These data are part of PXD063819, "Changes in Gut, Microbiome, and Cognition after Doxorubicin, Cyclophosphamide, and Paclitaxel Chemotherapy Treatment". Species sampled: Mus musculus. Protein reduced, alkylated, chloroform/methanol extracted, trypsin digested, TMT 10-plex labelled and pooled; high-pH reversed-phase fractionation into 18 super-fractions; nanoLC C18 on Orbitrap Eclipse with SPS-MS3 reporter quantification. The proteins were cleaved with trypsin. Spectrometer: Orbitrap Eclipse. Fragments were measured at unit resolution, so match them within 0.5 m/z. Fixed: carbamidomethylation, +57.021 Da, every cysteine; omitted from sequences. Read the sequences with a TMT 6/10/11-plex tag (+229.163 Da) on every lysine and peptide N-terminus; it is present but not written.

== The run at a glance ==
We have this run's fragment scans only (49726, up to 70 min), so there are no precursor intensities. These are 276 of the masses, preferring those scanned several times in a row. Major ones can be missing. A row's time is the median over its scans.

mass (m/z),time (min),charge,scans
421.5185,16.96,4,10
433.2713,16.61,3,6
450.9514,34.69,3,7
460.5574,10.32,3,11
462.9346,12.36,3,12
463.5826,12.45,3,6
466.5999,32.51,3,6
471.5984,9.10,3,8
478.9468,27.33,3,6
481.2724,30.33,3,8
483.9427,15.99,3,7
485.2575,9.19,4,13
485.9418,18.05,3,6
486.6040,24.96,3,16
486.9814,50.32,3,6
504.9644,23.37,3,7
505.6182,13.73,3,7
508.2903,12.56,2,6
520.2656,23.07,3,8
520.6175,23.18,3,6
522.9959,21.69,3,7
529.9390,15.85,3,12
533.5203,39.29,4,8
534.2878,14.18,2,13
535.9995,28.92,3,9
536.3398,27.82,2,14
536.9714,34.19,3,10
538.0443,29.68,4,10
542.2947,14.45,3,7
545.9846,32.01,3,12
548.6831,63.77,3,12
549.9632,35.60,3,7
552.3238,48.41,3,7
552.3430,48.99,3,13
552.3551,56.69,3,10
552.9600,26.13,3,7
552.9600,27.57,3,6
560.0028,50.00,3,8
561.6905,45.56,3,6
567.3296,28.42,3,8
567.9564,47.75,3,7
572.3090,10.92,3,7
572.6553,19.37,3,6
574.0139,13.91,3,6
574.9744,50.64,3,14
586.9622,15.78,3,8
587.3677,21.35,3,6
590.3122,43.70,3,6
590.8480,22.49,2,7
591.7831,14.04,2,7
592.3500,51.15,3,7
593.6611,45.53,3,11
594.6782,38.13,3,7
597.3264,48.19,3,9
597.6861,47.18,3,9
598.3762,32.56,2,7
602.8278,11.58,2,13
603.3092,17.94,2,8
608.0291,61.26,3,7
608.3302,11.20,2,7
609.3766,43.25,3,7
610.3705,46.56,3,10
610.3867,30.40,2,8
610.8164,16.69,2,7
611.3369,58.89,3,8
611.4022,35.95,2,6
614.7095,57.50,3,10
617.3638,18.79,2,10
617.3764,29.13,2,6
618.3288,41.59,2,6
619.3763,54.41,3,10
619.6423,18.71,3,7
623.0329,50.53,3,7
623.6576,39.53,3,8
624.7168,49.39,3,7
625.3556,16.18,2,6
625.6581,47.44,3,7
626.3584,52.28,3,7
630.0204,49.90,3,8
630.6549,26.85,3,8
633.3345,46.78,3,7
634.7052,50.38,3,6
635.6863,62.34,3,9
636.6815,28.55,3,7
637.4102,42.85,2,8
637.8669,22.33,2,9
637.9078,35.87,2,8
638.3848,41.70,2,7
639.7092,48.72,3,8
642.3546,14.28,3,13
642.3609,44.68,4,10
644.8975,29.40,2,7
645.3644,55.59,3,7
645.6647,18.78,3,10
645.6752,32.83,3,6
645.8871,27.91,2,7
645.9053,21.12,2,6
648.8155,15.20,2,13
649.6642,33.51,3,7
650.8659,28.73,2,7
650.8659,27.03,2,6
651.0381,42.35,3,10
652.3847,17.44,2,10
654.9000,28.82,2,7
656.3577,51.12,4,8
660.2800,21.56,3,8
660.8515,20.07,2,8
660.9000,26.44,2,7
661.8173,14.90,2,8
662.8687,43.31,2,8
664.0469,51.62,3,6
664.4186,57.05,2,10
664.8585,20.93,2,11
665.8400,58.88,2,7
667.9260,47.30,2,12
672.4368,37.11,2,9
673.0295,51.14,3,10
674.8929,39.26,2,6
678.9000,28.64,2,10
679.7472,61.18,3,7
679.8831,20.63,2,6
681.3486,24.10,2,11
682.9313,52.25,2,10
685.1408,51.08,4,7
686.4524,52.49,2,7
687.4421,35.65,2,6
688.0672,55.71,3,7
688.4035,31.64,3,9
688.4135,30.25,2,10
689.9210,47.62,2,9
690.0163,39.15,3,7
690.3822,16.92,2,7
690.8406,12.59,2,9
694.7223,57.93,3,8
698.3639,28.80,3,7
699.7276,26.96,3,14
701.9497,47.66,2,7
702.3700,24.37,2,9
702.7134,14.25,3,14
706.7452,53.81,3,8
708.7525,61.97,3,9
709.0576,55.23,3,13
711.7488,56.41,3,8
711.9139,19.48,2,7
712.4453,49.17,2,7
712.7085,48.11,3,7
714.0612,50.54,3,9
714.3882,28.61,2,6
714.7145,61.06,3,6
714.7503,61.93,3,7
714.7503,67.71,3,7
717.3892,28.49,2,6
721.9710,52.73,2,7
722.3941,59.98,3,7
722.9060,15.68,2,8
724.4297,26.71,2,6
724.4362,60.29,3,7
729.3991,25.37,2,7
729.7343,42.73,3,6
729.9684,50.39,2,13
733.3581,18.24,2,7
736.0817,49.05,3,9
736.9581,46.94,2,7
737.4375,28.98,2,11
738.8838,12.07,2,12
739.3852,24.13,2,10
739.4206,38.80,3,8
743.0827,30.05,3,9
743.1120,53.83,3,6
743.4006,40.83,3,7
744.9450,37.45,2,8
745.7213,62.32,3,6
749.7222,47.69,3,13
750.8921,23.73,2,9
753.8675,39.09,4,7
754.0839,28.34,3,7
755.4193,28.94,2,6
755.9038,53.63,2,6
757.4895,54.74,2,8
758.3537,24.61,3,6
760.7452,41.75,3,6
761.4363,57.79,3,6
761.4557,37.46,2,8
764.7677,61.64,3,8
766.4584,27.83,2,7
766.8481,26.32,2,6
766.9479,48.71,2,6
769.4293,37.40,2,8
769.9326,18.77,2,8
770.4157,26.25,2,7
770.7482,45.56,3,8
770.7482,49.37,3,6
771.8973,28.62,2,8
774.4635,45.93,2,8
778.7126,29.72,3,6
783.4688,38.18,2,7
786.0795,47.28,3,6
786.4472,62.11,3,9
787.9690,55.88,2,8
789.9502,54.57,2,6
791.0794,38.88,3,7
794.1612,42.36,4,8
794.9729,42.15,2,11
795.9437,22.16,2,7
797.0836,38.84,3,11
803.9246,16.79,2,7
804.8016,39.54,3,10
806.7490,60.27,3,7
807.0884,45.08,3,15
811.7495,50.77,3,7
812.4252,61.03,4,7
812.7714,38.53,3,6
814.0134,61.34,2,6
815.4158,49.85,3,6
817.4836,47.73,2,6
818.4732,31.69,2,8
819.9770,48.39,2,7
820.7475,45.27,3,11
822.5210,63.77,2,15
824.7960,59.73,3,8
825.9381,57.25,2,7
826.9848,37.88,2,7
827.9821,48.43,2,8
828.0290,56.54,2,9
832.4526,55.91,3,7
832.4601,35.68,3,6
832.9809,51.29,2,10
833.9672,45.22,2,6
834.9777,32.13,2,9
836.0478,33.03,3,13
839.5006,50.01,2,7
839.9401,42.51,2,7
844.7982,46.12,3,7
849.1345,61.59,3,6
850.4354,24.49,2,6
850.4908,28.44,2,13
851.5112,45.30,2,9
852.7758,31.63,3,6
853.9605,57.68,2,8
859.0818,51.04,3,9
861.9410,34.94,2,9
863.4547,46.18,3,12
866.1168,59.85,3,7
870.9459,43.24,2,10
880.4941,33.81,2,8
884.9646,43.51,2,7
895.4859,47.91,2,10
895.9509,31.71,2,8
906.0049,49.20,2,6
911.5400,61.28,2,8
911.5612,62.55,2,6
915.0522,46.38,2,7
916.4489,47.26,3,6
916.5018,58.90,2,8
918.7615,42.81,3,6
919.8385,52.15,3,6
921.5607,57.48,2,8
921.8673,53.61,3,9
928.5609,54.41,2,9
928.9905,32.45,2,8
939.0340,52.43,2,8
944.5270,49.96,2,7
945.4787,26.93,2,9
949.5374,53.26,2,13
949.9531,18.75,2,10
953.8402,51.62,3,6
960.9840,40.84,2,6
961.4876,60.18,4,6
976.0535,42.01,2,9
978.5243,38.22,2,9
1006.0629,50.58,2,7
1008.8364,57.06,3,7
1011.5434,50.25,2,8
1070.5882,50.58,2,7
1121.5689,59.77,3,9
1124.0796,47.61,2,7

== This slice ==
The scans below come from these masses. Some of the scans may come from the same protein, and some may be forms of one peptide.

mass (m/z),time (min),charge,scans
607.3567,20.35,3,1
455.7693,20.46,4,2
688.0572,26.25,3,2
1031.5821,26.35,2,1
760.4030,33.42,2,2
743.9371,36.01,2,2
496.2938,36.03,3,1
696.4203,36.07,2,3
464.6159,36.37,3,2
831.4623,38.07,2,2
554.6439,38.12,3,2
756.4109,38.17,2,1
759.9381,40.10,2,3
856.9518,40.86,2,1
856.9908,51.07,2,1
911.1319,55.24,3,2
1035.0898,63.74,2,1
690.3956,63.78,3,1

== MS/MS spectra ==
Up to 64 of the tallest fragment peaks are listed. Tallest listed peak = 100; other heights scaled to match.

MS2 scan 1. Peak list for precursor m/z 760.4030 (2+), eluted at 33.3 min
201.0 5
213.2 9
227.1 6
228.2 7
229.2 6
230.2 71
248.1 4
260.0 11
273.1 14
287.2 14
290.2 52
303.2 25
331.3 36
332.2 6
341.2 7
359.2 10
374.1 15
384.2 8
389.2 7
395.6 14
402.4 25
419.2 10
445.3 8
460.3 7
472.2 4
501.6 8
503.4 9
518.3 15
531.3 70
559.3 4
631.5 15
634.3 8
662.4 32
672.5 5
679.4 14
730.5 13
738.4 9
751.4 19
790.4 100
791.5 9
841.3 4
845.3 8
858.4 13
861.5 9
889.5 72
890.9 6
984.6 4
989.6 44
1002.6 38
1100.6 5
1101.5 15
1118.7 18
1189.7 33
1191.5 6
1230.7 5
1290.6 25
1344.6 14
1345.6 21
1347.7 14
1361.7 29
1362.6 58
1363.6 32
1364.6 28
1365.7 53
Putative peptide: TAEMQVIVEDR
P(correct): 0.99
Assigned peaks:
273.1  y2-NH3
290.2  y2
303.2  a1
331.3  b1
384.2  b2-H2O
402.4  b2
419.2  y3
503.4  a3
518.3  y4
531.3  b3
631.5  y5
634.3  a4
662.4  b4
730.5  y6
751.4  prec-H2O++
790.4  b5
791.5  b5 isotope
858.4  y7
861.5  a6
889.5  b6
984.6  b7-H2O
989.6  y8
1002.6  b7
1100.6  y9-H2O
1101.5  y9-NH3 or b8
1118.7  y9
1189.7  y10
1230.7  b9
1345.6  b10

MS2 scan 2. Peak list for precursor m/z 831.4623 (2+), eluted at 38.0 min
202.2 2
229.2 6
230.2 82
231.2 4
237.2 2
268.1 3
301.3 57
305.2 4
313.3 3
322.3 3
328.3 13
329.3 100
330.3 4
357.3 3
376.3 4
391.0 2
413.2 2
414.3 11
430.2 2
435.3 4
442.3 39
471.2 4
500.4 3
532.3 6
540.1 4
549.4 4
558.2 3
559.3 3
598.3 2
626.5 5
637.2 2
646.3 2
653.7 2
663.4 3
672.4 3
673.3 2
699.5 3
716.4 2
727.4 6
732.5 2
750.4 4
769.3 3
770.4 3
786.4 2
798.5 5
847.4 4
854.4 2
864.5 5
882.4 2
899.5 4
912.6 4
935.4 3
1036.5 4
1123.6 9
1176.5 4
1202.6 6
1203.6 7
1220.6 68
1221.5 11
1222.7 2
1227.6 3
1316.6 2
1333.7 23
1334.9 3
Putative peptide: VIPSTANSNNLFR
P(correct): 0.99
Assigned peaks:
301.3  a1
305.2  y2-NH3
322.3  y2
329.3  b1
414.3  a2
435.3  y3
442.3  b2
532.3  y4-NH3
549.4  y4
626.5  b4
663.4  y5
699.5  a5
727.4  b5
732.5  y6-H2O
750.4  y6
798.5  b6
847.4  y7-NH3
864.5  y7
912.6  b7
935.4  y8
1036.5  y9
1123.6  y10
1202.6  y11-H2O
1203.6  y11-NH3
1220.6  y11
1221.5  y11 isotope
1227.6  b10
1316.6  y12-NH3
1333.7  y12
1334.9  y12 isotope

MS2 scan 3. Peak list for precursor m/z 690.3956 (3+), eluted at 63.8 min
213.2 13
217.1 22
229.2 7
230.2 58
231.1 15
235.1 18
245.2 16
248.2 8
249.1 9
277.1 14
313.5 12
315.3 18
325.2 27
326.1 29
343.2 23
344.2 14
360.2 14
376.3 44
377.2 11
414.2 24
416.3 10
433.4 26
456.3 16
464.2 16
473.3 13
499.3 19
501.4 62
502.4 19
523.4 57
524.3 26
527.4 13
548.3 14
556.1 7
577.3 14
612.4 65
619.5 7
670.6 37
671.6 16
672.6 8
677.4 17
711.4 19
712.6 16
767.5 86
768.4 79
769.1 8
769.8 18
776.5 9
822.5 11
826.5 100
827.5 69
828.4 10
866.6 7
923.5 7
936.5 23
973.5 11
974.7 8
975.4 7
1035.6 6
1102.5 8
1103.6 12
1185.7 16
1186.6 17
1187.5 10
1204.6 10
Putative peptide: LASPLDFETVPFFK
P(correct): 0.99
Assigned peaks:
315.3  a1
343.2  b1
376.3  y1
377.2  y1 isotope
414.2  b2
473.3  a3
501.4  b3
502.4  b3 isotope
523.4  y2
524.3  y2 isotope
670.6  y3
671.6  y3 isotope
711.4  b5
767.5  y4
826.5  b6
827.5  b6 isotope
866.6  y5
973.5  b7
974.7  b7 isotope
1102.5  b8
1185.7  b9-H2O

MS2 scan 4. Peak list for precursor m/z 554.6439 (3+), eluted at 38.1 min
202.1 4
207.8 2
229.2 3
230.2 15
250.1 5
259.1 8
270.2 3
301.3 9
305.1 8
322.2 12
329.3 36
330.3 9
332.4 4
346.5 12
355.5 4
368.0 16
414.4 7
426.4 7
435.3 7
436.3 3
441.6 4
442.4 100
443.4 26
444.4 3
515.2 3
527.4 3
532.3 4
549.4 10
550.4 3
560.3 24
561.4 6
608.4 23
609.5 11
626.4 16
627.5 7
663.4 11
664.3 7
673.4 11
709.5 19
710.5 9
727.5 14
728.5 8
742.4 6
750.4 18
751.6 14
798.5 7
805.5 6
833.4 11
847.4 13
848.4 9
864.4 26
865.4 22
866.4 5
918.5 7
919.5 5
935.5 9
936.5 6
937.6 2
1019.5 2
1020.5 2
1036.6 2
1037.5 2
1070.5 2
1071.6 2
Same neutral mass as scan 2, in a different charge state and at about the same time. Shared peaks include that scan's y2, y3, y4, y5, y6, y7, y8 and y9.
Putative peptide: VIPSTANSNNLFR
P(correct): 0.99
Assigned peaks:
301.3  a1
305.1  y2-NH3
322.2  y2
329.3  b1
414.4  a2
435.3  y3
442.4  b2
443.4  b2 isotope
532.3  y4-NH3
549.4  y4
550.4  y4 isotope
608.4  b4-H2O
609.5  b4-H2O isotope
626.4  b4
627.5  b4 isotope
663.4  y5
709.5  b5-H2O
710.5  b5-H2O isotope
727.5  b5
728.5  b5 isotope
750.4  y6
798.5  b6
847.4  y7-NH3
864.4  y7
918.5  y8-NH3
919.5  y8-NH3 isotope
935.5  y8
936.5  y8 isotope
1019.5  y9-NH3
1036.6  y9

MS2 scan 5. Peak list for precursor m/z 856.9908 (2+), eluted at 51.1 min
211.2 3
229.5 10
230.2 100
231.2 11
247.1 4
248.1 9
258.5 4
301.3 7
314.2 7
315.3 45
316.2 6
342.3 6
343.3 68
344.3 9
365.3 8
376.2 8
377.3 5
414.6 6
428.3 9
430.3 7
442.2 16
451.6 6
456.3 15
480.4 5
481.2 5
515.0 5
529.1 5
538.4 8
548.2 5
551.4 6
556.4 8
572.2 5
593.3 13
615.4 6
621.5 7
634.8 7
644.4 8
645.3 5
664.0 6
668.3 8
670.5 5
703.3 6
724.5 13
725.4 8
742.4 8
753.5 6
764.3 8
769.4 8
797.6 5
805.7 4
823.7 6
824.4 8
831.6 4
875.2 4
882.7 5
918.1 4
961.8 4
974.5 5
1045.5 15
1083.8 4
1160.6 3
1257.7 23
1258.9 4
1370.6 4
Putative peptide: LLPDTINSINLDR
P(correct): 0.99
Assigned peaks:
315.3  a1
343.3  b1
428.3  a2
456.3  b2
668.3  b4
769.4  b5
1045.5  y9
1160.6  y10
1257.7  y11
1370.6  y12

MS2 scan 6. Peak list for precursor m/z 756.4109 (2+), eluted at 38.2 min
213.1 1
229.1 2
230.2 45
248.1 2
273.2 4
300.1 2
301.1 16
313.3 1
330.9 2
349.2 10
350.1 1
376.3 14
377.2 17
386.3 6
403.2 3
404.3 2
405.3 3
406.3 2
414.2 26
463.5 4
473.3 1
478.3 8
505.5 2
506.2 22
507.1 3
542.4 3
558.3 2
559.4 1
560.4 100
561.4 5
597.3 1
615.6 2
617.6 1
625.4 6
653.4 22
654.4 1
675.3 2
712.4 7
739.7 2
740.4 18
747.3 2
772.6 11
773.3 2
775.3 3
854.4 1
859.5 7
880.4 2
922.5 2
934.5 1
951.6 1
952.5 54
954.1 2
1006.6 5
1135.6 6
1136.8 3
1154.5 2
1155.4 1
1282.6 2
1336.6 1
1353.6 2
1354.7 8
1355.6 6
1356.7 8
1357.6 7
Putative peptide: FEFSPDPSK
P(correct): 0.99
Assigned peaks:
349.2  a1
376.3  y1
377.2  b1
463.5  y2
478.3  a2
506.2  b2
507.1  b2 isotope
542.4  y3-H2O
560.4  y3
561.4  y3 isotope
625.4  a3
653.4  b3
654.4  b3 isotope
675.3  y4
712.4  a4
740.4  b4
772.6  y5
859.5  y6
934.5  b6-H2O
952.5  b6
1006.6  y7
1135.6  y8
1136.8  y8 isotope

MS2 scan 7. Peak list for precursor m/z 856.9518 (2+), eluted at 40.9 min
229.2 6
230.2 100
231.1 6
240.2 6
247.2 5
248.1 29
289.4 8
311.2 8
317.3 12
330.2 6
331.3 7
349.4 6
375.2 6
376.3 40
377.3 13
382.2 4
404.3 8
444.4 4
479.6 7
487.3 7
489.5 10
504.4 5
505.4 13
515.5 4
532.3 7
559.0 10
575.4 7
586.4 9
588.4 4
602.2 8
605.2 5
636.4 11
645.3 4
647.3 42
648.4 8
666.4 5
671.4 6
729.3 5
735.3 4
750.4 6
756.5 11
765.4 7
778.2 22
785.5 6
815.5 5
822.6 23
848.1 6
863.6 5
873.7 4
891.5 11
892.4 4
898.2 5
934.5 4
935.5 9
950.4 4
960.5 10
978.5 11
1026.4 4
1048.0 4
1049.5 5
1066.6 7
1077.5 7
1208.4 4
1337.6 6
Putative peptide: SSQDMLSVMEK
P(correct): 0.99
Assigned peaks:
289.4  a1
317.3  b1
376.3  y1 or a2
404.3  b2
487.3  y2-H2O
504.4  a3
505.4  y2
532.3  b3
636.4  y3
647.3  b4
648.4  b4 isotope
735.3  y4
750.4  a5
822.6  y5
848.1  prec-H2O++
891.5  b6
892.4  b6 isotope
935.5  y6
960.5  b7-H2O
978.5  b7
1066.6  y7
1077.5  b8
1337.6  b10

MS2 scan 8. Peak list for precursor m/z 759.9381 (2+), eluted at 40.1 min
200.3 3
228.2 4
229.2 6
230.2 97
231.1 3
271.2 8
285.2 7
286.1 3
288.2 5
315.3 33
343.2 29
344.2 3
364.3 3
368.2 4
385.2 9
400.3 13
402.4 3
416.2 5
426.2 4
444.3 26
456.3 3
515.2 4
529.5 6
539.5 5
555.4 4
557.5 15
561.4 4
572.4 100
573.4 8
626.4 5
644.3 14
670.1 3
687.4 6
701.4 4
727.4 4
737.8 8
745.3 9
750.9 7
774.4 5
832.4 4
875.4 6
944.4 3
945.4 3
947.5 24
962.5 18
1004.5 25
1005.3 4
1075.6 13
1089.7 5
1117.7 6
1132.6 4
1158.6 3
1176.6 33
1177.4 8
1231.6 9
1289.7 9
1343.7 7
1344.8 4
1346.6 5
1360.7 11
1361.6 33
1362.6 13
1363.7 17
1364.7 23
Putative peptide: ITISTSDGLNIR
P(correct): 0.99
Assigned peaks:
271.2  y2-NH3
288.2  y2
315.3  a1
343.2  b1
385.2  y3-NH3
402.4  y3
426.2  b2-H2O
444.3  b2
515.2  y4
539.5  b3-H2O
555.4  y5-NH3
557.5  b3
572.4  y5
573.4  y5 isotope
626.4  b4-H2O
644.3  b4
687.4  y6
727.4  b5-H2O
745.3  b5
750.9  prec-H2O++
774.4  y7
832.4  b6
875.4  y8
944.4  y9-H2O
945.4  y9-NH3
947.5  b7
962.5  y9
1004.5  b8
1075.6  y10
1089.7  a9
1117.7  b9
1158.6  y11-H2O
1176.6  y11
1177.4  y11 isotope
1231.6  b10
1344.8  b11

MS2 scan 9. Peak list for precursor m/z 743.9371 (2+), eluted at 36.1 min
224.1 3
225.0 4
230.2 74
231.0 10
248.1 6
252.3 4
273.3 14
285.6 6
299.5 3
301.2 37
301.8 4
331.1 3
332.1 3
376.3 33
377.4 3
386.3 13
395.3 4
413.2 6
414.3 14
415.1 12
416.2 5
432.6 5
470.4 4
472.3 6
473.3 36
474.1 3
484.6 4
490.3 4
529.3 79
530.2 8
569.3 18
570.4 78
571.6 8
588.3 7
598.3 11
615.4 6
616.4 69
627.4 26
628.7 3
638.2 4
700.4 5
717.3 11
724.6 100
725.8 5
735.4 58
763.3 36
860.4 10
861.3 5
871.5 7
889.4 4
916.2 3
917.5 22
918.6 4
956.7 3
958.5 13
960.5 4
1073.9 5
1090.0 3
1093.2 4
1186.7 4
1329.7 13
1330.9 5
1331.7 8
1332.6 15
Putative peptide: ALDSFPGPPK
P(correct): 0.99
Assigned peaks:
273.3  a1
301.2  b1
376.3  y1
377.4  y1 isotope
386.3  a2
414.3  b2
473.3  y2
529.3  b3
530.2  b3 isotope
570.4  y3
588.3  a4
598.3  b4-H2O
616.4  b4
627.4  y4
724.6  y5
763.3  b5
860.4  b6
861.3  b6 isotope
871.5  y6
917.5  b7
918.6  b7 isotope
958.5  y7
1186.7  y9

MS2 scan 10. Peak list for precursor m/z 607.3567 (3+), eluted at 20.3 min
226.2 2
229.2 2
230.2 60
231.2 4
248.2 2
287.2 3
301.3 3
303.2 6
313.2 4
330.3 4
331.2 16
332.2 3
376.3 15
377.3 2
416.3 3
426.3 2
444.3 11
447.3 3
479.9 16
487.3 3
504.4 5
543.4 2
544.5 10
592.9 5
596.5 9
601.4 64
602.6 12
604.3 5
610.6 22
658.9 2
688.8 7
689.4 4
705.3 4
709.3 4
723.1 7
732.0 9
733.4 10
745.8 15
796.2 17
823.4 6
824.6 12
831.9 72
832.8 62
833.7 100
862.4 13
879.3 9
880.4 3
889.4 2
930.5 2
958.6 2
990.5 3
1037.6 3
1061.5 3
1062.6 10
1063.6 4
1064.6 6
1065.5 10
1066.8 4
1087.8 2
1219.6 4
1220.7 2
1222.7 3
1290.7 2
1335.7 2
Putative peptide: TLCEEKPQK
P(correct): 0.99
Assigned peaks:
301.3  y3++
303.2  a1
331.2  b1
376.3  y1
377.3  y1 isotope
416.3  a2
444.3  b2
479.9  y4++
487.3  y2-NH3
504.4  y2
544.5  y5++
601.4  y3
602.6  y3 isotope
604.3  b3
610.6  b6++
658.9  b7++
723.1  b8++
733.4  b4
745.8  y8++
862.4  b5
958.6  y4
1087.8  y5
1219.6  b6
1220.7  b6 isotope

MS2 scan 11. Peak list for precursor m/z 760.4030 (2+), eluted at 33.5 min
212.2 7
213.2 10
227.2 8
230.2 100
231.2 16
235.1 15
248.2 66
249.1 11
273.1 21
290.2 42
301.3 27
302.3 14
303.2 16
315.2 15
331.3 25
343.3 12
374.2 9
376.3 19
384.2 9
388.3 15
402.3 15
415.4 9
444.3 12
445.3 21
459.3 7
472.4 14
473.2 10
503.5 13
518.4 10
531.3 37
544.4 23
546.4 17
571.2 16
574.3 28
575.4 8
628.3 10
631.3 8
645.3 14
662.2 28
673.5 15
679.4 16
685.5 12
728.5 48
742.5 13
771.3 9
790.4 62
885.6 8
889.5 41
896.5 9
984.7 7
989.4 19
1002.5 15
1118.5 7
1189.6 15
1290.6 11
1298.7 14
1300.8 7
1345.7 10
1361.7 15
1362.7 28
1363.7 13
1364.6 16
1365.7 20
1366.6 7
Same precursor as scan 1 and at about the same time. The peaks in common include scan 1's b6, b7, b10, y2, y5, y8, y9 and y10.
Putative peptide: TAEMQVIVEDR
P(correct): 0.99
Assigned peaks:
273.1  y2-NH3
290.2  y2
303.2  a1
331.3  b1
374.2  a2
384.2  b2-H2O
402.3  b2
531.3  b3
631.3  y5
662.2  b4
790.4  b5
889.5  b6
984.7  b7-H2O
989.4  y8
1002.5  b7
1118.5  y9
1189.6  y10
1345.7  b10

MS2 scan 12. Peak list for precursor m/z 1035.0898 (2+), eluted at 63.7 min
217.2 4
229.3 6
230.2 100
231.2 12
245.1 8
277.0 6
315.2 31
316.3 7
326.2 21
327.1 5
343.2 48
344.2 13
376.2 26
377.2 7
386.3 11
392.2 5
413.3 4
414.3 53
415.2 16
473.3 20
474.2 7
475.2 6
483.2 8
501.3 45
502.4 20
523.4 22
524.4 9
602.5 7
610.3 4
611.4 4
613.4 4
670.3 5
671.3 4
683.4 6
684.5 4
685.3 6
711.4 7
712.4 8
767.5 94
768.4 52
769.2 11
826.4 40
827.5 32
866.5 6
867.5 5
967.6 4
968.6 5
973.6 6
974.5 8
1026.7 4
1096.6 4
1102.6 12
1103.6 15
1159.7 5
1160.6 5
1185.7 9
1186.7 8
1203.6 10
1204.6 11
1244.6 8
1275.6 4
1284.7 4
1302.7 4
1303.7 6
Same neutral mass as scan 3, at another charge and at about the same time. The peaks in common include scan 3's b6, b7, b8, y1, y2, y3, y4 and y5.
Putative peptide: LASPLDFETVPFFK
P(correct): 0.99
Assigned peaks:
315.2  a1
343.2  b1
376.2  y1
377.2  y1 isotope
386.3  a2
414.3  b2
415.2  b2 isotope
473.3  a3
483.2  b3-H2O
501.3  b3
502.4  b3 isotope
523.4  y2
524.4  y2 isotope
670.3  y3
683.4  a5
711.4  b5
767.5  y4
768.4  y4 isotope
826.4  b6
866.5  y5
967.6  y6
973.6  b7
1096.6  y7
1102.6  b8
1185.7  b9-H2O
1203.6  b9
1284.7  b10-H2O
1302.7  b10

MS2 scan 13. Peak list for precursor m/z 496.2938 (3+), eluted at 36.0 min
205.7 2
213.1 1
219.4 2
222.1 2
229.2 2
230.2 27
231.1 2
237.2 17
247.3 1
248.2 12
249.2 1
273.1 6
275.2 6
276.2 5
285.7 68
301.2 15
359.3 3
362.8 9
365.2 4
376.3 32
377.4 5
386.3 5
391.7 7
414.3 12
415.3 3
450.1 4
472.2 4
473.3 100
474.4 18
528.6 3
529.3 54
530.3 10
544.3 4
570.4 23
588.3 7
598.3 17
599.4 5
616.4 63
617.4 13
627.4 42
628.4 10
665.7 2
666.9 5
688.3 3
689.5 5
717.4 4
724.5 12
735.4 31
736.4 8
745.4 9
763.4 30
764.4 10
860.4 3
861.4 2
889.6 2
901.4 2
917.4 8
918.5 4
The same neutral mass as scan 9, at another charge and at about the same time. Shared peaks include scan 9's b5, b6, b7, y1, y2, y3, y4 and y5.
Putative peptide: ALDSFPGPPK
P(correct): 0.99
Assigned peaks:
237.2  y2++
273.1  a1
285.7  y3++
301.2  b1
359.3  y1-NH3
362.8  y5++
376.3  y1
377.4  y1 isotope
386.3  a2
414.3  b2
415.3  b2 isotope
473.3  y2
474.4  y2 isotope
529.3  b3
530.3  b3 isotope
570.4  y3
598.3  b4-H2O
599.4  b4-H2O isotope
616.4  b4
617.4  b4 isotope
627.4  y4
628.4  y4 isotope
724.5  y5
745.4  b5-H2O
763.4  b5
764.4  b5 isotope
860.4  b6
861.4  b6 isotope
917.4  b7
918.5  b7 isotope

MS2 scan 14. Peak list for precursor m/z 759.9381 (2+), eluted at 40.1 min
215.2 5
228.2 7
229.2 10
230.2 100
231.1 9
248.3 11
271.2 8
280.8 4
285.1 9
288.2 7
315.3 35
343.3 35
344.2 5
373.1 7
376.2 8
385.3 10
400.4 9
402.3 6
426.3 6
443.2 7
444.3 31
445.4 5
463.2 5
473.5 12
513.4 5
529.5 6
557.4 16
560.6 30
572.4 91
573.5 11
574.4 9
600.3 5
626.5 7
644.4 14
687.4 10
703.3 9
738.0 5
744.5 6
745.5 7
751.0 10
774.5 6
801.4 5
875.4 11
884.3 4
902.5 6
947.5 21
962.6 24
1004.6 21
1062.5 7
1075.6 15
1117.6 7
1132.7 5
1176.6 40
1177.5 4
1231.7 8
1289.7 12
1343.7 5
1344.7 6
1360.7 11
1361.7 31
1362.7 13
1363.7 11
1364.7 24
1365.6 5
Same precursor as scan 8 and at about the same time. Shared peaks include that scan's y3, y5, y6, y7, y8, y9, y10 and y11.
Putative peptide: ITISTSDGLNIR
P(correct): 0.99
Assigned peaks:
271.2  y2-NH3
288.2  y2
315.3  a1
343.3  b1
385.3  y3-NH3
402.3  y3
426.3  b2-H2O
444.3  b2
445.4  b2 isotope
557.4  b3
572.4  y5
573.5  y5 isotope
626.5  b4-H2O
644.4  b4
687.4  y6
745.5  b5
751.0  prec-H2O++
774.5  y7
875.4  y8
947.5  b7
962.6  y9
1004.6  b8
1075.6  y10
1117.6  b9
1176.6  y11
1177.5  y11 isotope
1231.7  b10
1344.7  b11

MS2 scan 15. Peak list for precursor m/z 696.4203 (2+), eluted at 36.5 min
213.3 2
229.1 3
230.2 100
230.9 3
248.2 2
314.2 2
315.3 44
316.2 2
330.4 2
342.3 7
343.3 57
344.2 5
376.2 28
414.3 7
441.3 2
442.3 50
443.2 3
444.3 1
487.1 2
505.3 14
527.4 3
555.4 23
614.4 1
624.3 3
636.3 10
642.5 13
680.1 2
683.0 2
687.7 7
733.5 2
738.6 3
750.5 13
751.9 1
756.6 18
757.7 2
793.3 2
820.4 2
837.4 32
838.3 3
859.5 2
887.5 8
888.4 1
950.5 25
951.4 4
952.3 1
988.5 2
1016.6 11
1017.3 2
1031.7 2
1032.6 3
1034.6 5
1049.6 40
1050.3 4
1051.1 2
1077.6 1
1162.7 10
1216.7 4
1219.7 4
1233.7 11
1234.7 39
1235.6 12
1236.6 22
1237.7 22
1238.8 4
Putative peptide: IVLSNMEK
P(correct): 0.99
Assigned peaks:
315.3  a1
343.3  b1
376.2  y1
414.3  a2
442.3  b2
443.2  b2 isotope
505.3  y2
527.4  a3
555.4  b3
636.3  y3
642.5  b4
687.7  prec-H2O++
733.5  y4-NH3
738.6  b5-H2O
750.5  y4
756.6  b5
757.7  b5 isotope
820.4  y5-NH3
837.4  y5
838.3  y5 isotope
859.5  a6
887.5  b6
888.4  b6 isotope
950.5  y6
951.4  y6 isotope
1016.6  b7
1032.6  y7-NH3
1049.6  y7

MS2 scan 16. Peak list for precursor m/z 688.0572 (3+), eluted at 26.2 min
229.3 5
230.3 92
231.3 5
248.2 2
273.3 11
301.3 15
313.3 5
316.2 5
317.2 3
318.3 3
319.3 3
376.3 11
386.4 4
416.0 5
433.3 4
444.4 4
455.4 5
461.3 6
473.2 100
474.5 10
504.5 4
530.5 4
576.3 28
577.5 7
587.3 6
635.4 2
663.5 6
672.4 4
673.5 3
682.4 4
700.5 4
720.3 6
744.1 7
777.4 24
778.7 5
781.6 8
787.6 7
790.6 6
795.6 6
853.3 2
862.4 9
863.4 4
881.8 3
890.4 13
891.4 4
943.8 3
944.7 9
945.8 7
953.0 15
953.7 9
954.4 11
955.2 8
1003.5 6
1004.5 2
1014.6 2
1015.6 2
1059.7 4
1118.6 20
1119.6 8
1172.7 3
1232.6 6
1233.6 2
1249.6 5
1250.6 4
Putative peptide: ACDSGGILDNKPK
P(correct): 0.99
Assigned peaks:
273.3  a1
301.3  b1
376.3  y1
416.0  y3++
433.3  a2
455.4  y2-H2O
461.3  b2
473.2  y2 or y4++
576.3  b3
577.5  b3 isotope
700.5  y9++
720.3  b5
744.1  y10++
777.4  b6
795.6  b11++
862.4  a7
890.4  b7
891.4  b7 isotope
944.7  y4
1003.5  b8
1004.5  b8 isotope
1059.7  y5
1118.6  b9
1119.6  b9 isotope
1172.7  y6
1232.6  b10
1233.6  b10 isotope

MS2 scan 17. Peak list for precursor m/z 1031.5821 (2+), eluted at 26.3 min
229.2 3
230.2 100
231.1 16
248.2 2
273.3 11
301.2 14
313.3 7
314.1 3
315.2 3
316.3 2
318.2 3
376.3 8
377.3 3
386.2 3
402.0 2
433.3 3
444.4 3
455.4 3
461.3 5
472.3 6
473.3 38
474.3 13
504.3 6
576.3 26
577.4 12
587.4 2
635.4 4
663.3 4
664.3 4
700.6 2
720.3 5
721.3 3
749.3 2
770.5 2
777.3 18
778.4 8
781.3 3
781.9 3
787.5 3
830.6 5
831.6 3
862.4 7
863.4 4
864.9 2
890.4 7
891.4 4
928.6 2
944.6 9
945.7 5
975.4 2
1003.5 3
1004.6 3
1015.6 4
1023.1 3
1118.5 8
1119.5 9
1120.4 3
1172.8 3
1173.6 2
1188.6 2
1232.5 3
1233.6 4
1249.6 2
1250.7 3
Same neutral mass as scan 16, at another charge and at about the same time. Recurring here: that scan's b6, b7, b8, b9, b10, y1, y4 and y6.
Putative peptide: ACDSGGILDNKPK
P(correct): 0.99
Assigned peaks:
273.3  a1
301.2  b1
376.3  y1
433.3  a2
455.4  y2-H2O
461.3  b2
473.3  y2
474.3  y2 isotope
576.3  b3
577.4  b3 isotope
663.3  b4
720.3  b5
721.3  b5 isotope
777.3  b6
778.4  b6 isotope
830.6  y3
831.6  y3 isotope
862.4  a7
890.4  b7
891.4  b7 isotope
944.6  y4
945.7  y4 isotope
1003.5  b8
1118.5  b9
1172.8  y6
1173.6  y6 isotope
1232.5  b10

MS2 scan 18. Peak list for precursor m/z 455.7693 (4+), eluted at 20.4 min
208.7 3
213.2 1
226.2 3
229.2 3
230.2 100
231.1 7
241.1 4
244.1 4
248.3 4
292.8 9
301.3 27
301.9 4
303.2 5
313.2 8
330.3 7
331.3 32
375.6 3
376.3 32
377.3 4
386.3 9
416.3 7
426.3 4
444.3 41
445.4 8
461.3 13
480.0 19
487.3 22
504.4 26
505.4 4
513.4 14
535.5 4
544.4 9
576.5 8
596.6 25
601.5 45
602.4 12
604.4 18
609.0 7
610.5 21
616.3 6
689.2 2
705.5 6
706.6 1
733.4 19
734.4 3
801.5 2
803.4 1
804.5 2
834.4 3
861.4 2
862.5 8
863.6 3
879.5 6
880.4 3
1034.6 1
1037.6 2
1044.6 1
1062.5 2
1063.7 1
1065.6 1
The same neutral mass as scan 10, at another charge and at about the same time. The peaks in common include that scan's b5, b6++, y1, y2, y3, y3++, y4++ and y5++.
Putative peptide: TLCEEKPQK
P(correct): 0.99
Assigned peaks:
301.3  y3++
303.2  a1
331.3  b1
376.3  y1
377.3  y1 isotope
416.3  a2
426.3  b2-H2O
444.3  b2
445.4  b2 isotope
480.0  y4++
487.3  y2-NH3
504.4  y2
505.4  y2 isotope
535.5  y5-H2O++
544.4  y5++
576.5  a3
601.5  y3
602.4  y3 isotope
604.4  b3
609.0  y6++
610.5  b6++
689.2  y7++
733.4  b4
734.4  b4 isotope
862.5  b5
863.6  b5 isotope

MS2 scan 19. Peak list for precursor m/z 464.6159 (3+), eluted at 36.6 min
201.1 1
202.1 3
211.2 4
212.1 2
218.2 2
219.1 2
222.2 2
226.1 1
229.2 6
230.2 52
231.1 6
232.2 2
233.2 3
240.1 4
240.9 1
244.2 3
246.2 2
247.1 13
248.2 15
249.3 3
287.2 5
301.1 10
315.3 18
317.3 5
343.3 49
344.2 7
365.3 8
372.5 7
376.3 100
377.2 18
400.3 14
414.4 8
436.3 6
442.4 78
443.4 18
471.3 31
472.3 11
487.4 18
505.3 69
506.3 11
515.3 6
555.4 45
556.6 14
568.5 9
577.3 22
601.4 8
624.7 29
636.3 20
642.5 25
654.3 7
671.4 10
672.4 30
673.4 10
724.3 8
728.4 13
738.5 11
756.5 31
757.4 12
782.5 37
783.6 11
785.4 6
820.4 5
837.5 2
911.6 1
The same neutral mass as scan 15, at another charge and at about the same time. Shared peaks include that scan's b2, b3, b4, b5, y1, y2, y3 and y5.
Putative peptide: IVLSNMEK
P(correct): 0.99
Assigned peaks:
315.3  a1
343.3  b1
376.3  y1
377.2  y1 isotope
414.4  a2
442.4  b2
443.4  b2 isotope
487.4  y2-H2O
505.3  y2
506.3  y2 isotope
555.4  b3
636.3  y3
642.5  b4
738.5  b5-H2O
756.5  b5
757.4  b5 isotope
820.4  y5-NH3
837.5  y5

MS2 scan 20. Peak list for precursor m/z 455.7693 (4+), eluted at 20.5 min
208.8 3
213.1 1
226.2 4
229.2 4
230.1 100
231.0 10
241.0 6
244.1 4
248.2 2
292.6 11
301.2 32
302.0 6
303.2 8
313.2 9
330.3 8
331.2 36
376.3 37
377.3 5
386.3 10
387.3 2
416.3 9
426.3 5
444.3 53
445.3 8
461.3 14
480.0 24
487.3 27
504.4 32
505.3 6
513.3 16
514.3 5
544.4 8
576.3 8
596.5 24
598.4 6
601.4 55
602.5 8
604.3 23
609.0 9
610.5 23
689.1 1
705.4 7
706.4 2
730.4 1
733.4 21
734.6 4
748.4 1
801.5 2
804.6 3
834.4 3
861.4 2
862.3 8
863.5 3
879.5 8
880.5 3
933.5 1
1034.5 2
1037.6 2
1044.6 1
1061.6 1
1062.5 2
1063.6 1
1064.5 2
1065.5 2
The same precursor as scan 18 and at about the same time. Recurring here: that scan's b6++, y1, y2, y3, y3++, y4++, y5++ and y6++.
Putative peptide: TLCEEKPQK
P(correct): 0.99
Assigned peaks:
301.2  y3++
303.2  a1
331.2  b1
376.3  y1
377.3  y1 isotope
416.3  a2
426.3  b2-H2O
444.3  b2
445.3  b2 isotope
480.0  y4++
487.3  y2-NH3
504.4  y2
505.3  y2 isotope
544.4  y5++
576.3  a3
601.4  y3
602.5  y3 isotope
604.3  b3
609.0  y6++
610.5  b6++
733.4  b4
734.6  b4 isotope
862.3  b5
863.5  b5 isotope

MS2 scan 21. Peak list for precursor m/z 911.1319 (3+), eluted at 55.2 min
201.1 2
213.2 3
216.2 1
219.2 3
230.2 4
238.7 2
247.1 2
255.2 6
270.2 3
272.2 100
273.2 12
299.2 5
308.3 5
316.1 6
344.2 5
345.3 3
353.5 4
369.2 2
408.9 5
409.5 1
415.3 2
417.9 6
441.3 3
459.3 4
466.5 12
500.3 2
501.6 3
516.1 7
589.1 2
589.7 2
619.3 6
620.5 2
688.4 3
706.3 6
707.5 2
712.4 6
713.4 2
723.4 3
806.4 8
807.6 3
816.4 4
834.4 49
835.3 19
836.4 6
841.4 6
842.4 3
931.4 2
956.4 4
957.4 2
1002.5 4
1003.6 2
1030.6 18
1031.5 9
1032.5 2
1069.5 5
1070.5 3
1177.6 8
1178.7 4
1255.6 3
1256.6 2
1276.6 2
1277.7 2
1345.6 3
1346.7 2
Putative peptide: TQCSQPVFVSISVIDEPDLDPR
P(correct): 0.99
Assigned peaks:
255.2  y2-NH3
272.2  y2
308.3  y5++
369.2  y3-H2O
441.3  b2-H2O
459.3  b2
466.5  b6++
500.3  y4
619.3  b3
620.5  b3 isotope
688.4  b4-H2O
706.3  b4
707.5  b4 isotope
712.4  y6
713.4  y6 isotope
806.4  a5
816.4  b5-H2O
834.4  b5
835.3  b5 isotope
841.4  y7
956.4  y8
957.4  y8 isotope
1030.6  b7
1031.5  b7 isotope
1069.5  y9
1070.5  y9 isotope
1177.6  b8
1178.7  b8 isotope
1255.6  y11
1256.6  y11 isotope
1276.6  b9
1277.7  b9 isotope
1345.6  b10-H2O

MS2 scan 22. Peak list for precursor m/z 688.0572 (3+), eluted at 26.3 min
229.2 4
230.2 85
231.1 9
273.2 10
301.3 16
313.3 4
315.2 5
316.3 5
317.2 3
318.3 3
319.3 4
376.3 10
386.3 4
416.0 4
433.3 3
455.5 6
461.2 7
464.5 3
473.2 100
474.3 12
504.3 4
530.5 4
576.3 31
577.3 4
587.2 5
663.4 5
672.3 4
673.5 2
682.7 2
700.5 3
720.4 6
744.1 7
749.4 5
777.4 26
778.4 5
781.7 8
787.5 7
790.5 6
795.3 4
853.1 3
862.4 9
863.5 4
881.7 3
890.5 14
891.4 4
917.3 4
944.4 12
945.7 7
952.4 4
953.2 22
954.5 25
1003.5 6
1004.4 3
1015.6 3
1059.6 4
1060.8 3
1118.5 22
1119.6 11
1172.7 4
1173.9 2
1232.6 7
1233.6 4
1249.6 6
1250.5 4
The same precursor as scan 16 and at about the same time. Recurring here: scan 16's b8, b9, b10, y1, y5, y6, y9++ and y10++.
Putative peptide: ACDSGGILDNKPK
P(correct): 0.99
Assigned peaks:
273.2  a1
301.3  b1
376.3  y1
433.3  a2
461.2  b2
473.2  y2 or y4++
576.3  b3
577.3  b3 isotope
663.4  b4
700.5  y9++
720.4  b5
744.1  y10++
777.4  b6
778.4  b6 isotope
862.4  a7
881.7  y12++
890.5  b7
891.4  b7 isotope
1003.5  b8
1004.4  b8 isotope
1059.6  y5
1060.8  y5 isotope
1118.5  b9
1119.6  b9 isotope
1172.7  y6
1173.9  y6 isotope
1232.6  b10
1233.6  b10 isotope

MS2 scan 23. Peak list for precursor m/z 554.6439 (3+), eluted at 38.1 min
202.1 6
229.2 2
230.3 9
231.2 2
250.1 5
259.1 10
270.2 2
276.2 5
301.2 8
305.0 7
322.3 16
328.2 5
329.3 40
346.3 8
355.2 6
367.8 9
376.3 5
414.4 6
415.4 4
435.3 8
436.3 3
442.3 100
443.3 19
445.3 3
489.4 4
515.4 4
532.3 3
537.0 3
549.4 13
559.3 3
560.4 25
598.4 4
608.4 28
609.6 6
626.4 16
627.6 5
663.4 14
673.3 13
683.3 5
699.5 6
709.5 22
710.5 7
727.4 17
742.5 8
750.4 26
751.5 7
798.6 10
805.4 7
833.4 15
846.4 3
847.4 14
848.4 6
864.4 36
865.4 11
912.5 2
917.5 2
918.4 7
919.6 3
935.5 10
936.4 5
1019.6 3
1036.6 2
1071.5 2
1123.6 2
The same precursor as scan 4 and at about the same time. Recurring here: scan 4's y2, y3, y4, y5, y6, y7, y8 and y9.
Putative peptide: VIPSTANSNNLFR
P(correct): 0.99
Assigned peaks:
301.2  a1
322.3  y2
329.3  b1
414.4  a2
435.3  y3
436.3  y3 isotope
442.3  b2
443.3  b2 isotope
549.4  y4
598.4  a4
608.4  b4-H2O
609.6  b4-H2O isotope
626.4  b4
627.6  b4 isotope
663.4  y5
699.5  a5
709.5  b5-H2O
710.5  b5-H2O isotope
727.4  b5
750.4  y6
751.5  y6 isotope
798.6  b6
864.4  y7
865.4  y7 isotope
912.5  b7
917.5  y8-H2O
918.4  y8-NH3
919.6  y8-NH3 isotope
935.5  y8
936.4  y8 isotope
1036.6  y9
1123.6  y10

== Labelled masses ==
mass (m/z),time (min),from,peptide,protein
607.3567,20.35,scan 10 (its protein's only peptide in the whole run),TLCEEKPQK,Lypd8 (rests on one peptide)
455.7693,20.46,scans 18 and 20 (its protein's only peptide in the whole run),TLCEEKPQK,Lypd8 (rests on one peptide)
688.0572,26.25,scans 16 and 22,ACDSGGILDNKPK,Cdhr2
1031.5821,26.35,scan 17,ACDSGGILDNKPK,Cdhr2
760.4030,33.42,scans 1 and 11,TAEMQVIVEDR,Cdhr2
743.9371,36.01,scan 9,ALDSFPGPPK,Cyp4b1
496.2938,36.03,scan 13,ALDSFPGPPK,Cyp4b1
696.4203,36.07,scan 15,IVLSNMEK,Impa1
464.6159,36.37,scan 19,IVLSNMEK,Impa1
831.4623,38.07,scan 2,VIPSTANSNNLFR,Cdhr2
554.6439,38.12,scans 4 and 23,VIPSTANSNNLFR,Cdhr2
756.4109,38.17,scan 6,FEFSPDPSK,Cyp4b1
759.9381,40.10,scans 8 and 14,ITISTSDGLNIR,Cdhr2
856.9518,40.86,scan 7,SSQDMLSVMEK,Serping1
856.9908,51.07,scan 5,LLPDTINSINLDR,Ckap5
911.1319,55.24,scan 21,TQCSQPVFVSISVIDEPDLDPR,Cdhr2
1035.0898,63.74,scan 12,LASPLDFETVPFFK,Cdhr2
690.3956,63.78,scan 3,LASPLDFETVPFFK,Cdhr2

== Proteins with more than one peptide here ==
- Scans 1, 2, 3, 4, 8, 11, 12, 14, 16, 17, 21, 22 and 23: 6 peptides of Cadherin-related family member 2 (Cdhr2, E9Q7P9). These scans cover residues 81-117, 166-178 and 206-240 of its 1308 residues.
- Scans 6, 9 and 13: 2 peptides of Cytochrome P450 4B1 (Cyp4b1, Q64462). These scans cover residues 42-51 and 474-482 of its 511 residues.